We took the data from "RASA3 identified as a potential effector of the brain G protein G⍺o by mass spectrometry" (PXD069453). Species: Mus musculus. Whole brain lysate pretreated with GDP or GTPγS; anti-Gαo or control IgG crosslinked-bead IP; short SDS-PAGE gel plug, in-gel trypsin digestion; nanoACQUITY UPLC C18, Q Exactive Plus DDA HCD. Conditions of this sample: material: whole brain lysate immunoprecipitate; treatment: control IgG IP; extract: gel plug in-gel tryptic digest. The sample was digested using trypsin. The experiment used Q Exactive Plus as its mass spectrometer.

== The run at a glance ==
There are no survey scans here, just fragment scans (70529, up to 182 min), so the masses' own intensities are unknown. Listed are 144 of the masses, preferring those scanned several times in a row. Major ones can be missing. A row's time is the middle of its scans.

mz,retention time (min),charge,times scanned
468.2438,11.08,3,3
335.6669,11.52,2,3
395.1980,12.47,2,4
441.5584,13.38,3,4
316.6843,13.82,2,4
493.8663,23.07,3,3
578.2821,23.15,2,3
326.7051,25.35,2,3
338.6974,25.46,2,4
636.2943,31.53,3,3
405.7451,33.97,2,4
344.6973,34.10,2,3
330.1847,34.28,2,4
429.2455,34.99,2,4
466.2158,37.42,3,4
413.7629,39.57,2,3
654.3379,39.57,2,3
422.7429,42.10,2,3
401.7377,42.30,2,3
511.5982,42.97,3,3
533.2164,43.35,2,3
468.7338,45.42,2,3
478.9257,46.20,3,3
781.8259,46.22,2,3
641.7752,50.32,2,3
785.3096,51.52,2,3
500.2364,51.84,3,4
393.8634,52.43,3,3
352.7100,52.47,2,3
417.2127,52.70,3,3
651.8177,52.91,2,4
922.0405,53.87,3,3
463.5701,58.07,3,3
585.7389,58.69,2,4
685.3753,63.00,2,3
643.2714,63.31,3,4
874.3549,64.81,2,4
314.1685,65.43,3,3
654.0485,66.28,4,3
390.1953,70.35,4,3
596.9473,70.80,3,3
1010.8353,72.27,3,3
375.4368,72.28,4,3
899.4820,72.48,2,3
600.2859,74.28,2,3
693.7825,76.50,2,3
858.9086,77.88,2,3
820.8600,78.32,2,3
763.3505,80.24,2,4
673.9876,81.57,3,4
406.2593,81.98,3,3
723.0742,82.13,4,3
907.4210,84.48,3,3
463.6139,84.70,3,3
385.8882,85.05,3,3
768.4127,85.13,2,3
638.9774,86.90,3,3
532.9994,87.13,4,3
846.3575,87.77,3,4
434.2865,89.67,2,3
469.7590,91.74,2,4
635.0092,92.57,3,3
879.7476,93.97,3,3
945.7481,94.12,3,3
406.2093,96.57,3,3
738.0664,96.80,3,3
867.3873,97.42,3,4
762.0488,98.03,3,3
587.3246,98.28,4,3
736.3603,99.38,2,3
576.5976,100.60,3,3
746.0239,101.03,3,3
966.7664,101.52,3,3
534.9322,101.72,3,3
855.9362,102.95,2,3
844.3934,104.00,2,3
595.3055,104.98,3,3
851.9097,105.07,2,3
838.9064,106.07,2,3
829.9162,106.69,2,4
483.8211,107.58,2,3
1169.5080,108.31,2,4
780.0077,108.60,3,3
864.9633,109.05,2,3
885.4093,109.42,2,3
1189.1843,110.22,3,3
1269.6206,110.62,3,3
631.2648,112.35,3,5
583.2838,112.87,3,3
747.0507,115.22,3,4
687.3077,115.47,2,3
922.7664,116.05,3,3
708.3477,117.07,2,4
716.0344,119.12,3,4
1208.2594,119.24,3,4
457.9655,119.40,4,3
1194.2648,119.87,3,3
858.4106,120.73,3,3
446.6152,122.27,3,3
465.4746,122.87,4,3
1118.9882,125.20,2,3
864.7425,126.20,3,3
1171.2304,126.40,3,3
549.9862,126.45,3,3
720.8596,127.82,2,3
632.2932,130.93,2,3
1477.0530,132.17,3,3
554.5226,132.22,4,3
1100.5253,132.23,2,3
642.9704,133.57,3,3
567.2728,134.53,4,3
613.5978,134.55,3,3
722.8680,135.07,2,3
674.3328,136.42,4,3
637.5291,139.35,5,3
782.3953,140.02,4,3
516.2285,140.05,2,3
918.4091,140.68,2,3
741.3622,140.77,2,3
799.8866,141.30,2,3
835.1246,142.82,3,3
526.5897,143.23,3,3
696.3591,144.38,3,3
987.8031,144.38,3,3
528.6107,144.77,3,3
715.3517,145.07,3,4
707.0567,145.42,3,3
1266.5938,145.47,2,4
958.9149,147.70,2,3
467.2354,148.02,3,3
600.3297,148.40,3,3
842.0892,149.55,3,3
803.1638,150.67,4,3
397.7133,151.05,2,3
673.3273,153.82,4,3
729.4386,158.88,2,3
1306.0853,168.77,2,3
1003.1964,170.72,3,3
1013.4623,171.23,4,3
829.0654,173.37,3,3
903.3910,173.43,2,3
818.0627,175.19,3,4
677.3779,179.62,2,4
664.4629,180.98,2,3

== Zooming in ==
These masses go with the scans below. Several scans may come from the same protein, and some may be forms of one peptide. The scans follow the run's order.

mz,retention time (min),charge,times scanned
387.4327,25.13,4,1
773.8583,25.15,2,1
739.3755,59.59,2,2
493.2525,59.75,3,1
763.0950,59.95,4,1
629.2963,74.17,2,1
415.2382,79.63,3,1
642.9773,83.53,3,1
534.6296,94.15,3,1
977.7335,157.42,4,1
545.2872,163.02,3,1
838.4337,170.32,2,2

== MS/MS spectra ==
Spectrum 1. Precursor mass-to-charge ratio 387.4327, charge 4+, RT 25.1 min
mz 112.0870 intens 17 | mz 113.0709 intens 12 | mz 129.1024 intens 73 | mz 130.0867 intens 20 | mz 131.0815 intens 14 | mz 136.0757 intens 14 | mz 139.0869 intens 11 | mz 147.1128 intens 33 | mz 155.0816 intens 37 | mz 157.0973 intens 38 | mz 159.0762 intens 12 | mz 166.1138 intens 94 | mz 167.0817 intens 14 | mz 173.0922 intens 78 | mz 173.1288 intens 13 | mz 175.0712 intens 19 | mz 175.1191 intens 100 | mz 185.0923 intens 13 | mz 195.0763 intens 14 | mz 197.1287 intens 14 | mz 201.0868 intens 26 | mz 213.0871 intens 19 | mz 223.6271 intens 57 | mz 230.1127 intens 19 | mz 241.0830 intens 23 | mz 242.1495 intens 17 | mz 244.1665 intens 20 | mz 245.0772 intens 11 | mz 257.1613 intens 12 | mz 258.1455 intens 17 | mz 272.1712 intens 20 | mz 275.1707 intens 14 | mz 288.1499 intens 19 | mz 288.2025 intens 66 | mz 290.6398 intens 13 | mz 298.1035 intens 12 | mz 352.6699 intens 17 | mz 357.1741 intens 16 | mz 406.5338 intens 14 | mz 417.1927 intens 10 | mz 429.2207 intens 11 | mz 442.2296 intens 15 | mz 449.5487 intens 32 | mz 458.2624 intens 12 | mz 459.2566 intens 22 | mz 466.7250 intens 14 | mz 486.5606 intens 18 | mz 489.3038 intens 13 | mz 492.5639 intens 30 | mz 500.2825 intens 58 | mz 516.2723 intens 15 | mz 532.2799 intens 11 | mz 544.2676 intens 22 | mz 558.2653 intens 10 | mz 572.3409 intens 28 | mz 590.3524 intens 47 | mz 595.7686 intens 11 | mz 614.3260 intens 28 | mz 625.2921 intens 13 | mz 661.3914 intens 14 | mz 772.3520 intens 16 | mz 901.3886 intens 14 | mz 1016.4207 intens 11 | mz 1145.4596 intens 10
Putative peptide: AEEERVEEEDRR
Certainty: 0.99
Matched peaks:
y1: 175.1191
y2(2+): 166.1138
a2: 173.0922
y3(2+): 223.6271
y10(3+): 449.5487
y11(3+): 492.5639
b2: 201.0868
y4(2+): 288.1499
y5(2+): 352.6699
imm. R-NH3: 112.0870
y9(3+): 406.5338
y7(2+): 466.7250
y3-NH3: 429.2207
y6(2+): 417.1927
y4-NH3: 558.2653

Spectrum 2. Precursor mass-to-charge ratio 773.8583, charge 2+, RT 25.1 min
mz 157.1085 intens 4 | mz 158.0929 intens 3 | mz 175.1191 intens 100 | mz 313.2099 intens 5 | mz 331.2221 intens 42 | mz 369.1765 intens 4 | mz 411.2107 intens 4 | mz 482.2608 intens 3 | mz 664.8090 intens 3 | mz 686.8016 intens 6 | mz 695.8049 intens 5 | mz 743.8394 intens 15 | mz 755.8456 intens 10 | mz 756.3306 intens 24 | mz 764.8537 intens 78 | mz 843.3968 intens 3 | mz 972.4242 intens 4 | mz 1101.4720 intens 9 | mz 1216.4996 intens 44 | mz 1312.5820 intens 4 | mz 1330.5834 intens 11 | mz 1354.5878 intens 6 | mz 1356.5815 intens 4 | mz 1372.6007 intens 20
Putative peptide: AEEERVEEEDRR
Certainty: 0.90
Matched peaks:
y1: 175.1191
parent-H2O(2+): 764.8537
b10: 1216.4996
y2: 331.2221
b11: 1372.6007
b9: 1101.4720
b11-H2O: 1354.5878
b11(2+): 686.8016
y2-H2O: 313.2099
y1-H2O: 157.1085
b8: 972.4242
y1-NH3: 158.0929
b7: 843.3968
y10-H2O(2+): 664.8090

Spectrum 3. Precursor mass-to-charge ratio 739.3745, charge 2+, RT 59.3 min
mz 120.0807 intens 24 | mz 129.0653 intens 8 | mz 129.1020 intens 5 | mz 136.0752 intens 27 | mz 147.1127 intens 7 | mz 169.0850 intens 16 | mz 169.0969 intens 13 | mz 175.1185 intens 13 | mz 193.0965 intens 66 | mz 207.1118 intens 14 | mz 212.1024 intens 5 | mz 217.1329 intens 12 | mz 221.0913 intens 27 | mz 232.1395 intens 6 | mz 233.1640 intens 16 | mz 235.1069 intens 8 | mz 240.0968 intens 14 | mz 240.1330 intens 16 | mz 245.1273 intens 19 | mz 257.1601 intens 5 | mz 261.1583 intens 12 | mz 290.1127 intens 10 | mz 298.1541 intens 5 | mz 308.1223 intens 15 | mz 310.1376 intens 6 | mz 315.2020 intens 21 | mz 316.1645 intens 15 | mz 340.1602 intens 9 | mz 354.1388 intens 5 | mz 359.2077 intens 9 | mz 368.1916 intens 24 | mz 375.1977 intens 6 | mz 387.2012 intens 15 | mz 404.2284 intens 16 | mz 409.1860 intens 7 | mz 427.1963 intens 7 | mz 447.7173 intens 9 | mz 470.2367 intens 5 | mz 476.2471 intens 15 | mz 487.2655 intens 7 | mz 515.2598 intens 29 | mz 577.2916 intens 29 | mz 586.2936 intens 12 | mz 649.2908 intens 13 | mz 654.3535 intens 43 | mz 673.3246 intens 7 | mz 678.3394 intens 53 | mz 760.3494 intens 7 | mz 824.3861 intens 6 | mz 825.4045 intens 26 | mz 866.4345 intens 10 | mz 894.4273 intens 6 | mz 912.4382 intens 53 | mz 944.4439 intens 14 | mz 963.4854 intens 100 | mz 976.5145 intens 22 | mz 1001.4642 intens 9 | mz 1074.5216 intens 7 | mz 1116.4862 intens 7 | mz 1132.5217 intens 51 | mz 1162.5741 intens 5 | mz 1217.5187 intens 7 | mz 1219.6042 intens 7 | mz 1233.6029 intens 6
Putative peptide: FPAAQPPDPNQPAK
Certainty: 0.99
Matched peaks:
y9: 963.4854
y6: 654.3535
b5: 515.2598
internal-PAAQ: 368.1916
imm. F: 120.0807
y3: 315.2020
b2: 245.1273
internal-PAA: 240.1330
b3: 316.1645
b4: 387.2012
internal-PPDPNQ: 649.2908
a2: 217.1329
y8: 866.4345
a4: 359.2077
internal-PNQ: 340.1602
y10-NH3: 1074.5216
a5: 487.2655
y1: 147.1127
internal-PPD: 310.1376
b8: 824.3861
y1-H2O: 129.1020
y11: 1162.5741
b3-H2O: 298.1541

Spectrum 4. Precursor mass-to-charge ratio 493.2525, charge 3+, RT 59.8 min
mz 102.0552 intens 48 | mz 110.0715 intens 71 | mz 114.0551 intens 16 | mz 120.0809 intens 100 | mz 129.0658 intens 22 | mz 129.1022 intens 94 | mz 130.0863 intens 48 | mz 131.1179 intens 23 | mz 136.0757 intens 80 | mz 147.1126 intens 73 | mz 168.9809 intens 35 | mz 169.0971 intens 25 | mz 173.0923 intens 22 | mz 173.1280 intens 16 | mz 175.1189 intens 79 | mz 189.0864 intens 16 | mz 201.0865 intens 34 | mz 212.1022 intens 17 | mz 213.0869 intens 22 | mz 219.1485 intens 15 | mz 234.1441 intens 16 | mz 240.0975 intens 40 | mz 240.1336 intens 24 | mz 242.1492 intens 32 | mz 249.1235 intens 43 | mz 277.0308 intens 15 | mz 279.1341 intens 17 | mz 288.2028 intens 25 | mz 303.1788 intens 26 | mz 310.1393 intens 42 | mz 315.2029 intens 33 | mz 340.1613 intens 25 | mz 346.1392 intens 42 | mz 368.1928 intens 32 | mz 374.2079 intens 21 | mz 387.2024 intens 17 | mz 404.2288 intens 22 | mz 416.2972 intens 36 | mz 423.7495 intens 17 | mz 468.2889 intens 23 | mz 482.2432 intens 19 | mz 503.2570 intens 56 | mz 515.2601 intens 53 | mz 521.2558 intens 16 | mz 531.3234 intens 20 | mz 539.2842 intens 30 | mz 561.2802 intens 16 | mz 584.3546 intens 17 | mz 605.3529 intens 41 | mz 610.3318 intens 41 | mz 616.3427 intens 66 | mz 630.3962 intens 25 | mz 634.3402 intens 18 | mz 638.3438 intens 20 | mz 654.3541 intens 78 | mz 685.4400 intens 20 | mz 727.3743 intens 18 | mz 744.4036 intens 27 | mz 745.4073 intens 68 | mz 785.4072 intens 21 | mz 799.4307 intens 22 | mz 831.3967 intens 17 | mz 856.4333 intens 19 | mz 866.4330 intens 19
The same neutral mass as scan 3, at another charge and at about the same time. Shared peaks include scan 3's b4, b5, y1, y3, y6 and y8.
Putative peptide: FPAAQPPDPNQPAK
Certainty: 0.90
Matched peaks:
imm. F: 120.0809
y1-H2O: 129.1022
y6: 654.3541
y1: 147.1126
b5: 515.2601
y1-NH3: 130.0863
internal-PPD: 310.1393
y3: 315.2029
internal-PAAQ: 368.1928
internal-PNQ: 340.1613
internal-PAA: 240.1336
y9(2+): 482.2432
y8: 866.4330
b4: 387.2024

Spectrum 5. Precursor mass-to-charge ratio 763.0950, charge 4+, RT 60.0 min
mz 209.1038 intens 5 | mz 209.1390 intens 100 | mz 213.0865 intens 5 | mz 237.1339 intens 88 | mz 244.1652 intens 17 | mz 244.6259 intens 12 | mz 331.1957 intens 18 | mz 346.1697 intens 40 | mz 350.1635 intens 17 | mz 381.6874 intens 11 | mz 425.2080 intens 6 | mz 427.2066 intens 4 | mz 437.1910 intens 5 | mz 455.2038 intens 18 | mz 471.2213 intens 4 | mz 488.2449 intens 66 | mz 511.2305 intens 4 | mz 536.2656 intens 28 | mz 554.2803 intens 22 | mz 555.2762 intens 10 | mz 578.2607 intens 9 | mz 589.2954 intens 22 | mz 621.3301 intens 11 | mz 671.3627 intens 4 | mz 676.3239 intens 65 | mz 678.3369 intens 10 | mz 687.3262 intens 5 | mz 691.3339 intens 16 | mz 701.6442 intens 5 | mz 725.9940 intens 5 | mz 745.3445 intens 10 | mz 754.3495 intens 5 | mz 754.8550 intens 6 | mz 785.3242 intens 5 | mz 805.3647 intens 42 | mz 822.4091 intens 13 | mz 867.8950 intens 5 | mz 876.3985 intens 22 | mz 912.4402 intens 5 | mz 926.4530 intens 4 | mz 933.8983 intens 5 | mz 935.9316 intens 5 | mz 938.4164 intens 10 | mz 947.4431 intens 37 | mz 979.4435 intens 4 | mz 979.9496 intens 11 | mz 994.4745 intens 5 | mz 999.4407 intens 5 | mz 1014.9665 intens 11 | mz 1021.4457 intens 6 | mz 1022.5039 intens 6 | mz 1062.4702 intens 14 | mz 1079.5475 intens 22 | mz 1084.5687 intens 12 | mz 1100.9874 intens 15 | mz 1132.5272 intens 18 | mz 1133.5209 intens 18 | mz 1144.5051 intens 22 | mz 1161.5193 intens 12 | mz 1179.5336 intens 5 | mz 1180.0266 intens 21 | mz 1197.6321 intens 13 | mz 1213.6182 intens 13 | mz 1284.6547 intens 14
Putative peptide: HVMSVHASGDASHTARDEVDAAESTPTDR
Certainty: 0.99
Matched peaks:
a2: 209.1390
b2: 237.1339
y4: 488.2449
y6: 676.3239
y7: 805.3647
b6(2+): 346.1697
y9: 947.4431
b5-H2O: 536.2656
y5: 589.2954
y8: 876.3985
y22(2+): 1144.5051
b5: 554.2803
y23(2+): 1180.0266
b4: 455.2038
b3-H2O: 350.1635
b6: 691.3339
y21(2+): 1100.9874
y10: 1062.4702
y11: 1161.5193
y4(2+): 244.6259
b7(2+): 381.6874
y19(2+): 1014.9665
y27(3+): 938.4164
b8(2+): 425.2080
b10: 1021.4457
b19(2+): 994.4745
b20(3+): 701.6442
internal-HA: 209.1038
b4-H2O: 437.1910
b12: 1179.5336
y17(2+): 935.9316
y18(2+): 979.4435
y4-NH3: 471.2213
b10(2+): 511.2305

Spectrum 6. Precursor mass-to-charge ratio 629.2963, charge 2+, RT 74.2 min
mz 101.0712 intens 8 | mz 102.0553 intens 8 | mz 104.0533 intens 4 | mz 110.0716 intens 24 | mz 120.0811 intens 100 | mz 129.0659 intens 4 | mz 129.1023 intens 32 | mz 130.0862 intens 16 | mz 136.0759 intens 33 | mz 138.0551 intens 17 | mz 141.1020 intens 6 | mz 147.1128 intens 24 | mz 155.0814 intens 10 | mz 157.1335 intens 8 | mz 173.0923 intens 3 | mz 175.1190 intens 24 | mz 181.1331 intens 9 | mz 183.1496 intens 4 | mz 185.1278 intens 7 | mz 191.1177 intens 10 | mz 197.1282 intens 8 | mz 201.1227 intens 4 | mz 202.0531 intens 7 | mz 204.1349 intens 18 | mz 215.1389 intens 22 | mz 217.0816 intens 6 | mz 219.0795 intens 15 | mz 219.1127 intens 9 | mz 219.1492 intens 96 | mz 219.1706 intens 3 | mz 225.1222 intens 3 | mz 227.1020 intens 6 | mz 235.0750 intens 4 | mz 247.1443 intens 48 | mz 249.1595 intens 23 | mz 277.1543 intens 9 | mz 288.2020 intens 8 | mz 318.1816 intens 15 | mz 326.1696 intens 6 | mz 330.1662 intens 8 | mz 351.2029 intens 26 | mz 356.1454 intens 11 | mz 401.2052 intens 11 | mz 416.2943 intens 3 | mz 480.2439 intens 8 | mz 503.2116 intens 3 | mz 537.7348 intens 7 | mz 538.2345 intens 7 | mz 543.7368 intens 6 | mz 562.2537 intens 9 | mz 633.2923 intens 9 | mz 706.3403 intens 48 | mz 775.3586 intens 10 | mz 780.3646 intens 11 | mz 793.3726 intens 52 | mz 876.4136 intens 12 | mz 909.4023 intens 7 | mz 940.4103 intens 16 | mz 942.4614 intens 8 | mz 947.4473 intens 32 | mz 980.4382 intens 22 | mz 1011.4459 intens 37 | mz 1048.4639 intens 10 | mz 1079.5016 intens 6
Putative peptide: VFAM[Oxidation]SPEEFGK
Certainty: 0.99
Matched peaks:
imm. F: 120.0811
a2: 219.1492
y7: 793.3726
b2: 247.1443
y6: 706.3403
y9: 1011.4459
y9-CH4SO: 947.4473
y1-H2O: 129.1023
y3: 351.2029
y1: 147.1128
y2: 204.1349
y1-NH3: 130.0862
y8: 940.4103
internal-AM[Oxidation]: 219.0795
b3: 318.1816
y8-CH4SO: 876.4136
internal-PEE: 356.1454
internal-FA-CO: 191.1177
y7-H2O: 775.3586
internal-FA: 219.1127
imm. E: 102.0553
y4: 480.2439
internal-PE: 227.1020
internal-M[Oxidation]S: 235.0750
imm. M: 104.0533
internal-PEEF: 503.2116

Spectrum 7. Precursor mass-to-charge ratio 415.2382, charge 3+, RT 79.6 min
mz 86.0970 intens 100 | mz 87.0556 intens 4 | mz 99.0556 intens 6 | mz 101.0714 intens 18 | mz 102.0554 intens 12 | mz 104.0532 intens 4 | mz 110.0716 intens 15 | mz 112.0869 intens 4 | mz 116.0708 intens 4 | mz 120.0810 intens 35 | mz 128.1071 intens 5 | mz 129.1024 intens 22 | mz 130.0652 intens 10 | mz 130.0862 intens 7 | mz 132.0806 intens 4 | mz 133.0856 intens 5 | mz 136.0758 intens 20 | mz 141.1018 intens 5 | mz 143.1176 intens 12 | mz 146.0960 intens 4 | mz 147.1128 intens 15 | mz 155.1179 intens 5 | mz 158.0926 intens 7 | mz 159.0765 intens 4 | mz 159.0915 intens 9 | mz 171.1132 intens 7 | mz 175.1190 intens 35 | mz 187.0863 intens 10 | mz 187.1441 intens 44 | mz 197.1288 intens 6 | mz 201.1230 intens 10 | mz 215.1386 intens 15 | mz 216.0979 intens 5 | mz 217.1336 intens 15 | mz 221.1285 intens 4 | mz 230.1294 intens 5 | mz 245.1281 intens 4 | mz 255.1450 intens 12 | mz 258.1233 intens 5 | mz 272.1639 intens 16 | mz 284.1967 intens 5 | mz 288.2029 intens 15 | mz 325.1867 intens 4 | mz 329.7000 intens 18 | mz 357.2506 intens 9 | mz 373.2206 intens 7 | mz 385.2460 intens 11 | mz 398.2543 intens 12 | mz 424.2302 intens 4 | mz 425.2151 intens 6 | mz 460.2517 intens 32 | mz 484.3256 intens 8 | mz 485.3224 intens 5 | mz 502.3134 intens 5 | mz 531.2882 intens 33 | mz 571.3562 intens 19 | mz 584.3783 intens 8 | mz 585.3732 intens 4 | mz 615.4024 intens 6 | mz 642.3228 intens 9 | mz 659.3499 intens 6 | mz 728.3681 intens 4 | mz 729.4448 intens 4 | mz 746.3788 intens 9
Putative peptide: TLGIISQASTPR
Certainty: 0.99
Matched peaks:
imm. L/I: 86.0970
a2: 187.1441
y1: 175.1190
y5: 531.2882
y4: 460.2517
imm. Q: 101.0714
b3: 272.1639
b2: 215.1386
internal-LG-CO: 143.1176
y2-NH3: 255.1450
b4: 385.2460
internal-IS: 201.1230
y7: 746.3788
a4: 357.2506
y6-NH3: 642.3228
y3: 373.2206
internal-LG: 171.1132
y1-NH3: 158.0926
y6: 659.3499
b2-H2O: 197.1288
internal-LGI: 284.1967
internal-SQ: 216.0979
internal-AS: 159.0765
imm. R-NH3: 112.0869
y7-H2O: 728.3681

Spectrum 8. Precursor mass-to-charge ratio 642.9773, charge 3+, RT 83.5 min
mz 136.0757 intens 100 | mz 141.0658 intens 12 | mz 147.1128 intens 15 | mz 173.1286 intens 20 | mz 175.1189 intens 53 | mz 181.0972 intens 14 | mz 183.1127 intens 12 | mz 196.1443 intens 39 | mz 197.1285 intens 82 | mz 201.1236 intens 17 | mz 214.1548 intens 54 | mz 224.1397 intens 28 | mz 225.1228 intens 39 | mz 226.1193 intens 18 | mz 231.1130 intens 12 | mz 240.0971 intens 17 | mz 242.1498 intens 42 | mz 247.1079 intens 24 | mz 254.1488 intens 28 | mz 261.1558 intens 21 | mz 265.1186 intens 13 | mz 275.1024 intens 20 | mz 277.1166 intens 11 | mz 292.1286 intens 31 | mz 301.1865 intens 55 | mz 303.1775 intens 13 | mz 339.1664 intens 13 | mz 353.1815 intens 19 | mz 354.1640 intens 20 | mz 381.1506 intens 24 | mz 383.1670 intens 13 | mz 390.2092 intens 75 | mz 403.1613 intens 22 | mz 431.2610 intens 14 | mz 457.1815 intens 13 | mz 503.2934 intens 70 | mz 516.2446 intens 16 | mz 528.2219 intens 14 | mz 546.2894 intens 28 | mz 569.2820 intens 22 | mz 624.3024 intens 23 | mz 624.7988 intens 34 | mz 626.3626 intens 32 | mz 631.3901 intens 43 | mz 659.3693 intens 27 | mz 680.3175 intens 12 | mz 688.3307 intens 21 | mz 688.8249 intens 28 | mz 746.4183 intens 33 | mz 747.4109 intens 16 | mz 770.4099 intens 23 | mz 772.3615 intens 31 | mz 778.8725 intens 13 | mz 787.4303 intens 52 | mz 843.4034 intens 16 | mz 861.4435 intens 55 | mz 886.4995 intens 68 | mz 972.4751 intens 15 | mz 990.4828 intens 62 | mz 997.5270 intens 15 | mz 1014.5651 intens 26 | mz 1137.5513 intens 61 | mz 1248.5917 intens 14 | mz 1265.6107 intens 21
Putative peptide: QLEYQQFEDDKLSQR
Certainty: 0.99
Matched peaks:
imm. Y: 136.0757
y3: 390.2092
y4: 503.2934
y8: 990.4828
y9: 1137.5513
y7: 861.4435
a2: 214.1548
y1: 175.1189
y5: 631.3901
b2: 242.1498
b2-NH3: 225.1228
y10-NH3(2+): 624.7988
y6: 746.4183
b6-H2O: 772.3615
internal-YQ: 292.1286
y11-NH3(2+): 688.8249
b2-H2O: 224.1397
y10-H2O(2+): 624.3024
y9(2+): 569.2820
y10: 1265.6107
y11-H2O(2+): 688.3307
internal-LS-CO: 173.1286
b3-NH3: 354.1640
b3-H2O: 353.1815
internal-LS: 201.1236
b4-H2O: 516.2446
y8-H2O: 972.4751
y10-NH3: 1248.5917
y2: 303.1775
y12(2+): 778.8725
internal-LS-H2O: 183.1127
internal-FE: 277.1166

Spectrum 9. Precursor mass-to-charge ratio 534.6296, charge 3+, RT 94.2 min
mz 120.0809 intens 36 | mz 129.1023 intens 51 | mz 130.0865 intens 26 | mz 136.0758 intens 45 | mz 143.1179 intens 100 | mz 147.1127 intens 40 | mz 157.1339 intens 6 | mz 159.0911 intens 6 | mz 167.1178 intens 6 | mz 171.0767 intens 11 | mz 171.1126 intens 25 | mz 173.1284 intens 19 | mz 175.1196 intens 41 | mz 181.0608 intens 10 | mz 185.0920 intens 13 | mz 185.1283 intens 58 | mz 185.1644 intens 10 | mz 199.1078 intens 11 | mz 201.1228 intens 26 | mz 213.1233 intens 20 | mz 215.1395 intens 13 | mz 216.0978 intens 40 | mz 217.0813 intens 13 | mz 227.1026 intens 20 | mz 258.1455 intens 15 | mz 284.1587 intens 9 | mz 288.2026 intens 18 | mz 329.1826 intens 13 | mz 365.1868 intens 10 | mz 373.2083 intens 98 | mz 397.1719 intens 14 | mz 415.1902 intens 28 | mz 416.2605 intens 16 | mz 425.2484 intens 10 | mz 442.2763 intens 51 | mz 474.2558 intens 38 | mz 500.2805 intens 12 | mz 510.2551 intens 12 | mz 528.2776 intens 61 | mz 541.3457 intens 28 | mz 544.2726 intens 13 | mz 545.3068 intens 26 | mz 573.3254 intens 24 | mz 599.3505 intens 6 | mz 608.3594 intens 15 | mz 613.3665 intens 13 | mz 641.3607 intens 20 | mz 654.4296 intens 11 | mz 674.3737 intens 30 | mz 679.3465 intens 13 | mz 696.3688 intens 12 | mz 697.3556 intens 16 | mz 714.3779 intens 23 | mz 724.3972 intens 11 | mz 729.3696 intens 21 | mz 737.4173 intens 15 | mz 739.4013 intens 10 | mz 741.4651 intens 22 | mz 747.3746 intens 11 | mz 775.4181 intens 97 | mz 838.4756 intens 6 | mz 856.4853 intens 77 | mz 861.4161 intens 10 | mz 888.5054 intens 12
Putative peptide: GISQTNLITTVTPEK
Certainty: 0.99
Matched peaks:
a2: 143.1179
y3: 373.2083
y7: 775.4181
y1-H2O: 129.1023
y1: 147.1127
y4: 474.2558
y6: 674.3737
y1-NH3: 130.0865
b2: 171.1126
y5: 573.3254
b7: 714.3779
b7-NH3: 697.3556
b3: 258.1455
internal-ISQ: 329.1826
y8: 888.5054
b7-H2O: 696.3688

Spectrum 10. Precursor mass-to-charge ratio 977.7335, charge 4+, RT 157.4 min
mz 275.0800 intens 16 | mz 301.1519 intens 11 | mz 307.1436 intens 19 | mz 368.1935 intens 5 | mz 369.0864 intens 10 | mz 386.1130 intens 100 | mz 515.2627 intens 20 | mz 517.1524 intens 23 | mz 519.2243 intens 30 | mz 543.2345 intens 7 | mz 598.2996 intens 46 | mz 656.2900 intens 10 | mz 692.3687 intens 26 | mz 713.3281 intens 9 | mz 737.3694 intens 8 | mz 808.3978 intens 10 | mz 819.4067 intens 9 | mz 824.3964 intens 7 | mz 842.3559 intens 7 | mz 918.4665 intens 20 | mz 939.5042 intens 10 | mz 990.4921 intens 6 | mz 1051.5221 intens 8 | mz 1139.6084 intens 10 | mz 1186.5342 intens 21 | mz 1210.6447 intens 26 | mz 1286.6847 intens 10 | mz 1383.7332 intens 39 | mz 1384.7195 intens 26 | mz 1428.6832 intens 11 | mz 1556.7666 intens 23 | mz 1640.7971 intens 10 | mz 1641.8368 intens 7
Putative peptide: FPAAQPPDPNQPAKIETDYWPC[Carbamidomethyl]PPSLAVVETEWR selected as M+1
Certainty: 0.55
Other possibilities: another sequence or form (confidence 0.45)
Matched peaks:
y12: 1383.7332
y12(2+): 692.3687
y7: 918.4665
b5: 515.2627
y14: 1640.7971
y11: 1286.6847
y6: 819.4067
b8: 824.3964
internal-PAAQ: 368.1935

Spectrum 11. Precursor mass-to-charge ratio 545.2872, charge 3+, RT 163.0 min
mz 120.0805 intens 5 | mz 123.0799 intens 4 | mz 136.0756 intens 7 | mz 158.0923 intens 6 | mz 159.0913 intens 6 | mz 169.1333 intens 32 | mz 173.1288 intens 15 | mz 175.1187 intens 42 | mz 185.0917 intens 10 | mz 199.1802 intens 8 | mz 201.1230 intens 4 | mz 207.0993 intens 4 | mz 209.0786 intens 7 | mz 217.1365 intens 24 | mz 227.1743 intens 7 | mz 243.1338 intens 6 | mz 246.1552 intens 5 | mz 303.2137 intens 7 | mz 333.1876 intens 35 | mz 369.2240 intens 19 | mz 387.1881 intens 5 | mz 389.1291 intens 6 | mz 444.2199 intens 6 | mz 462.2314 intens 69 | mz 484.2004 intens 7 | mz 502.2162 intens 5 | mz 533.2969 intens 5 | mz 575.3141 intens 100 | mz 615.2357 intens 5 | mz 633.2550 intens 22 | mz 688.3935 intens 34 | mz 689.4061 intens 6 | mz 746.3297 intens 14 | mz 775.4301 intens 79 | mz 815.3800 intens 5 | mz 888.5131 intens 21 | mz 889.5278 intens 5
Putative peptide: LMDGSEILSLLESAR
Certainty: 0.99
Matched peaks:
y5: 575.3141
y7: 775.4301
y4: 462.2314
y1: 175.1187
y3: 333.1876
y6: 688.3935
a2: 217.1365
b6: 633.2550
y8: 888.5131
internal-LS-CO: 173.1288
internal-IL-CO: 199.1802
internal-IL: 227.1743
internal-DGSE: 389.1291
y4-H2O: 444.2199
y1-NH3: 158.0923
internal-EI: 243.1338
y2: 246.1552
internal-GSEI: 387.1881
internal-LS: 201.1230

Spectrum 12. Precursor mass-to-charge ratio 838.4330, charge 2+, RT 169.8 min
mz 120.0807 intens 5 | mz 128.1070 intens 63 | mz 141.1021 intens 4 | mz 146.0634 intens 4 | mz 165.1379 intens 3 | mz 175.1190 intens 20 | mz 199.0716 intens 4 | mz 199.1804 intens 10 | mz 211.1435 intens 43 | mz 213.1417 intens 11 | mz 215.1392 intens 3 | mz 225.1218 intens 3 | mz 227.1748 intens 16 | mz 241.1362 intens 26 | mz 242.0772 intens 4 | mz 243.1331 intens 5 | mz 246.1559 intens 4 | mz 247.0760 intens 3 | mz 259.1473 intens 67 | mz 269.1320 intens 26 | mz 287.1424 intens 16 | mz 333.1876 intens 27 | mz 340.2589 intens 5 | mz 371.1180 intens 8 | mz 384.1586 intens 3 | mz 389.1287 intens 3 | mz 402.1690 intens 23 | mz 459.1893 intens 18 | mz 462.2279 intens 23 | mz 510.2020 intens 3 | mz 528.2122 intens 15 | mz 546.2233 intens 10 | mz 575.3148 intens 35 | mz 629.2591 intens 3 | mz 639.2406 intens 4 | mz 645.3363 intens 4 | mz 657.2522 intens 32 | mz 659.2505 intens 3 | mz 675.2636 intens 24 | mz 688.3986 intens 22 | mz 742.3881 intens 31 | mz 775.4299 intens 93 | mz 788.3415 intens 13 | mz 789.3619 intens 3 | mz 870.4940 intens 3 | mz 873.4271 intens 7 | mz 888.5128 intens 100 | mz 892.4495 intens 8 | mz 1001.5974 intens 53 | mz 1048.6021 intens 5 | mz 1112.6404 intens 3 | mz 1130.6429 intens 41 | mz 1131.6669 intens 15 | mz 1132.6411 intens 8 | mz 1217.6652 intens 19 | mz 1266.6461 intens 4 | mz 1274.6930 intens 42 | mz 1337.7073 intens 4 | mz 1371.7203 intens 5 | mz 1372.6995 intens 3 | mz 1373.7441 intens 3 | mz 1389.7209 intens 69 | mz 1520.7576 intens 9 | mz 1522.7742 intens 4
Compared with scan 11, this peptide measures about 42.01 Da heavier. Shared peaks include that scan's y1, y2, y3, y4, y5, y6, y7 and y8. Moved by the same mass: scan 11's b6 to 675.2636.
Putative peptide: [Acetyl]-LMDGSEILSLLESAR
Certainty: 0.80
Other possibilities: another sequence or form (confidence 0.20)
Matched peaks:
y8: 888.5128
y7: 775.4299
y13: 1389.7209
a2: 259.1473
a1: 128.1070
y9: 1001.5974
y12: 1274.6930
y10: 1130.6429
y5: 575.3148
b6-H2O: 657.2522
y3: 333.1876
b2-H2O: 269.1320
b6: 675.2636
b3: 402.1690
y4: 462.2279
y6: 688.3986
y1: 175.1190
y11: 1217.6652
b4: 459.1893
b2: 287.1424
internal-IL: 227.1748
b5-H2O: 528.2122
b7: 788.3415
b5: 546.2233
internal-IL-CO: 199.1804
y14: 1520.7576
internal-EI: 243.1331
y13-H2O: 1371.7203
y2: 246.1559
internal-DGSE: 389.1287
b3-H2O: 384.1586
y13-NH3: 1372.6995
internal-EI-CO: 215.1392
internal-EI-H2O: 225.1218
internal-MD: 247.0760

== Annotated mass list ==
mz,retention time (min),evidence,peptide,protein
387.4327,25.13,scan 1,AEEERVEEEDRR,Epb41l3
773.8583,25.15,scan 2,AEEERVEEEDRR,Epb41l3
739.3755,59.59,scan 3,FPAAQPPDPNQPAK,Dmtn
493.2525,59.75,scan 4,FPAAQPPDPNQPAK,Dmtn
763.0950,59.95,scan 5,HVMSVHASGDASHTARDEVDAAESTPTDR,Epb41l3
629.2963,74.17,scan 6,VFAM[Oxidation]SPEEFGK,Dmtn
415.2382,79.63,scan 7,TLGIISQASTPR,Dmtn
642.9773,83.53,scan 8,QLEYQQFEDDKLSQR,Epb41l3
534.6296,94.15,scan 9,GISQTNLITTVTPEK,Epb41l3
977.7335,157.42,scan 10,FPAAQPPDPNQPAKIETDYWPC[Carbamidomethyl]PPSLAVVETEWR selected as M+1 (uncertain),"Dmtn, if the peptide is right"
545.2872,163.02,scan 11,LMDGSEILSLLESAR,Epb41l3
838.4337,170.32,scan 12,[Acetyl]-LMDGSEILSLLESAR (uncertain),"Epb41l3, if the peptide is right"

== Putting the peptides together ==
- Scans 1, 2, 5, 8, 9 and 11: 5 peptides of Band 4.1-like protein 3 (Epb41l3, Q9WV92). These scans cover residues 84-98, 484-498, 500-511, 631-645 and 701-729 of its 929 residues. Scan 12 may belong here too.
- Scans 3, 4, 6 and 7: 3 peptides of Dematin (Dmtn, Q9WV69). These scans cover residues 105-116, 173-186 and 379-389 of its 405 residues. Scan 10 may belong here too.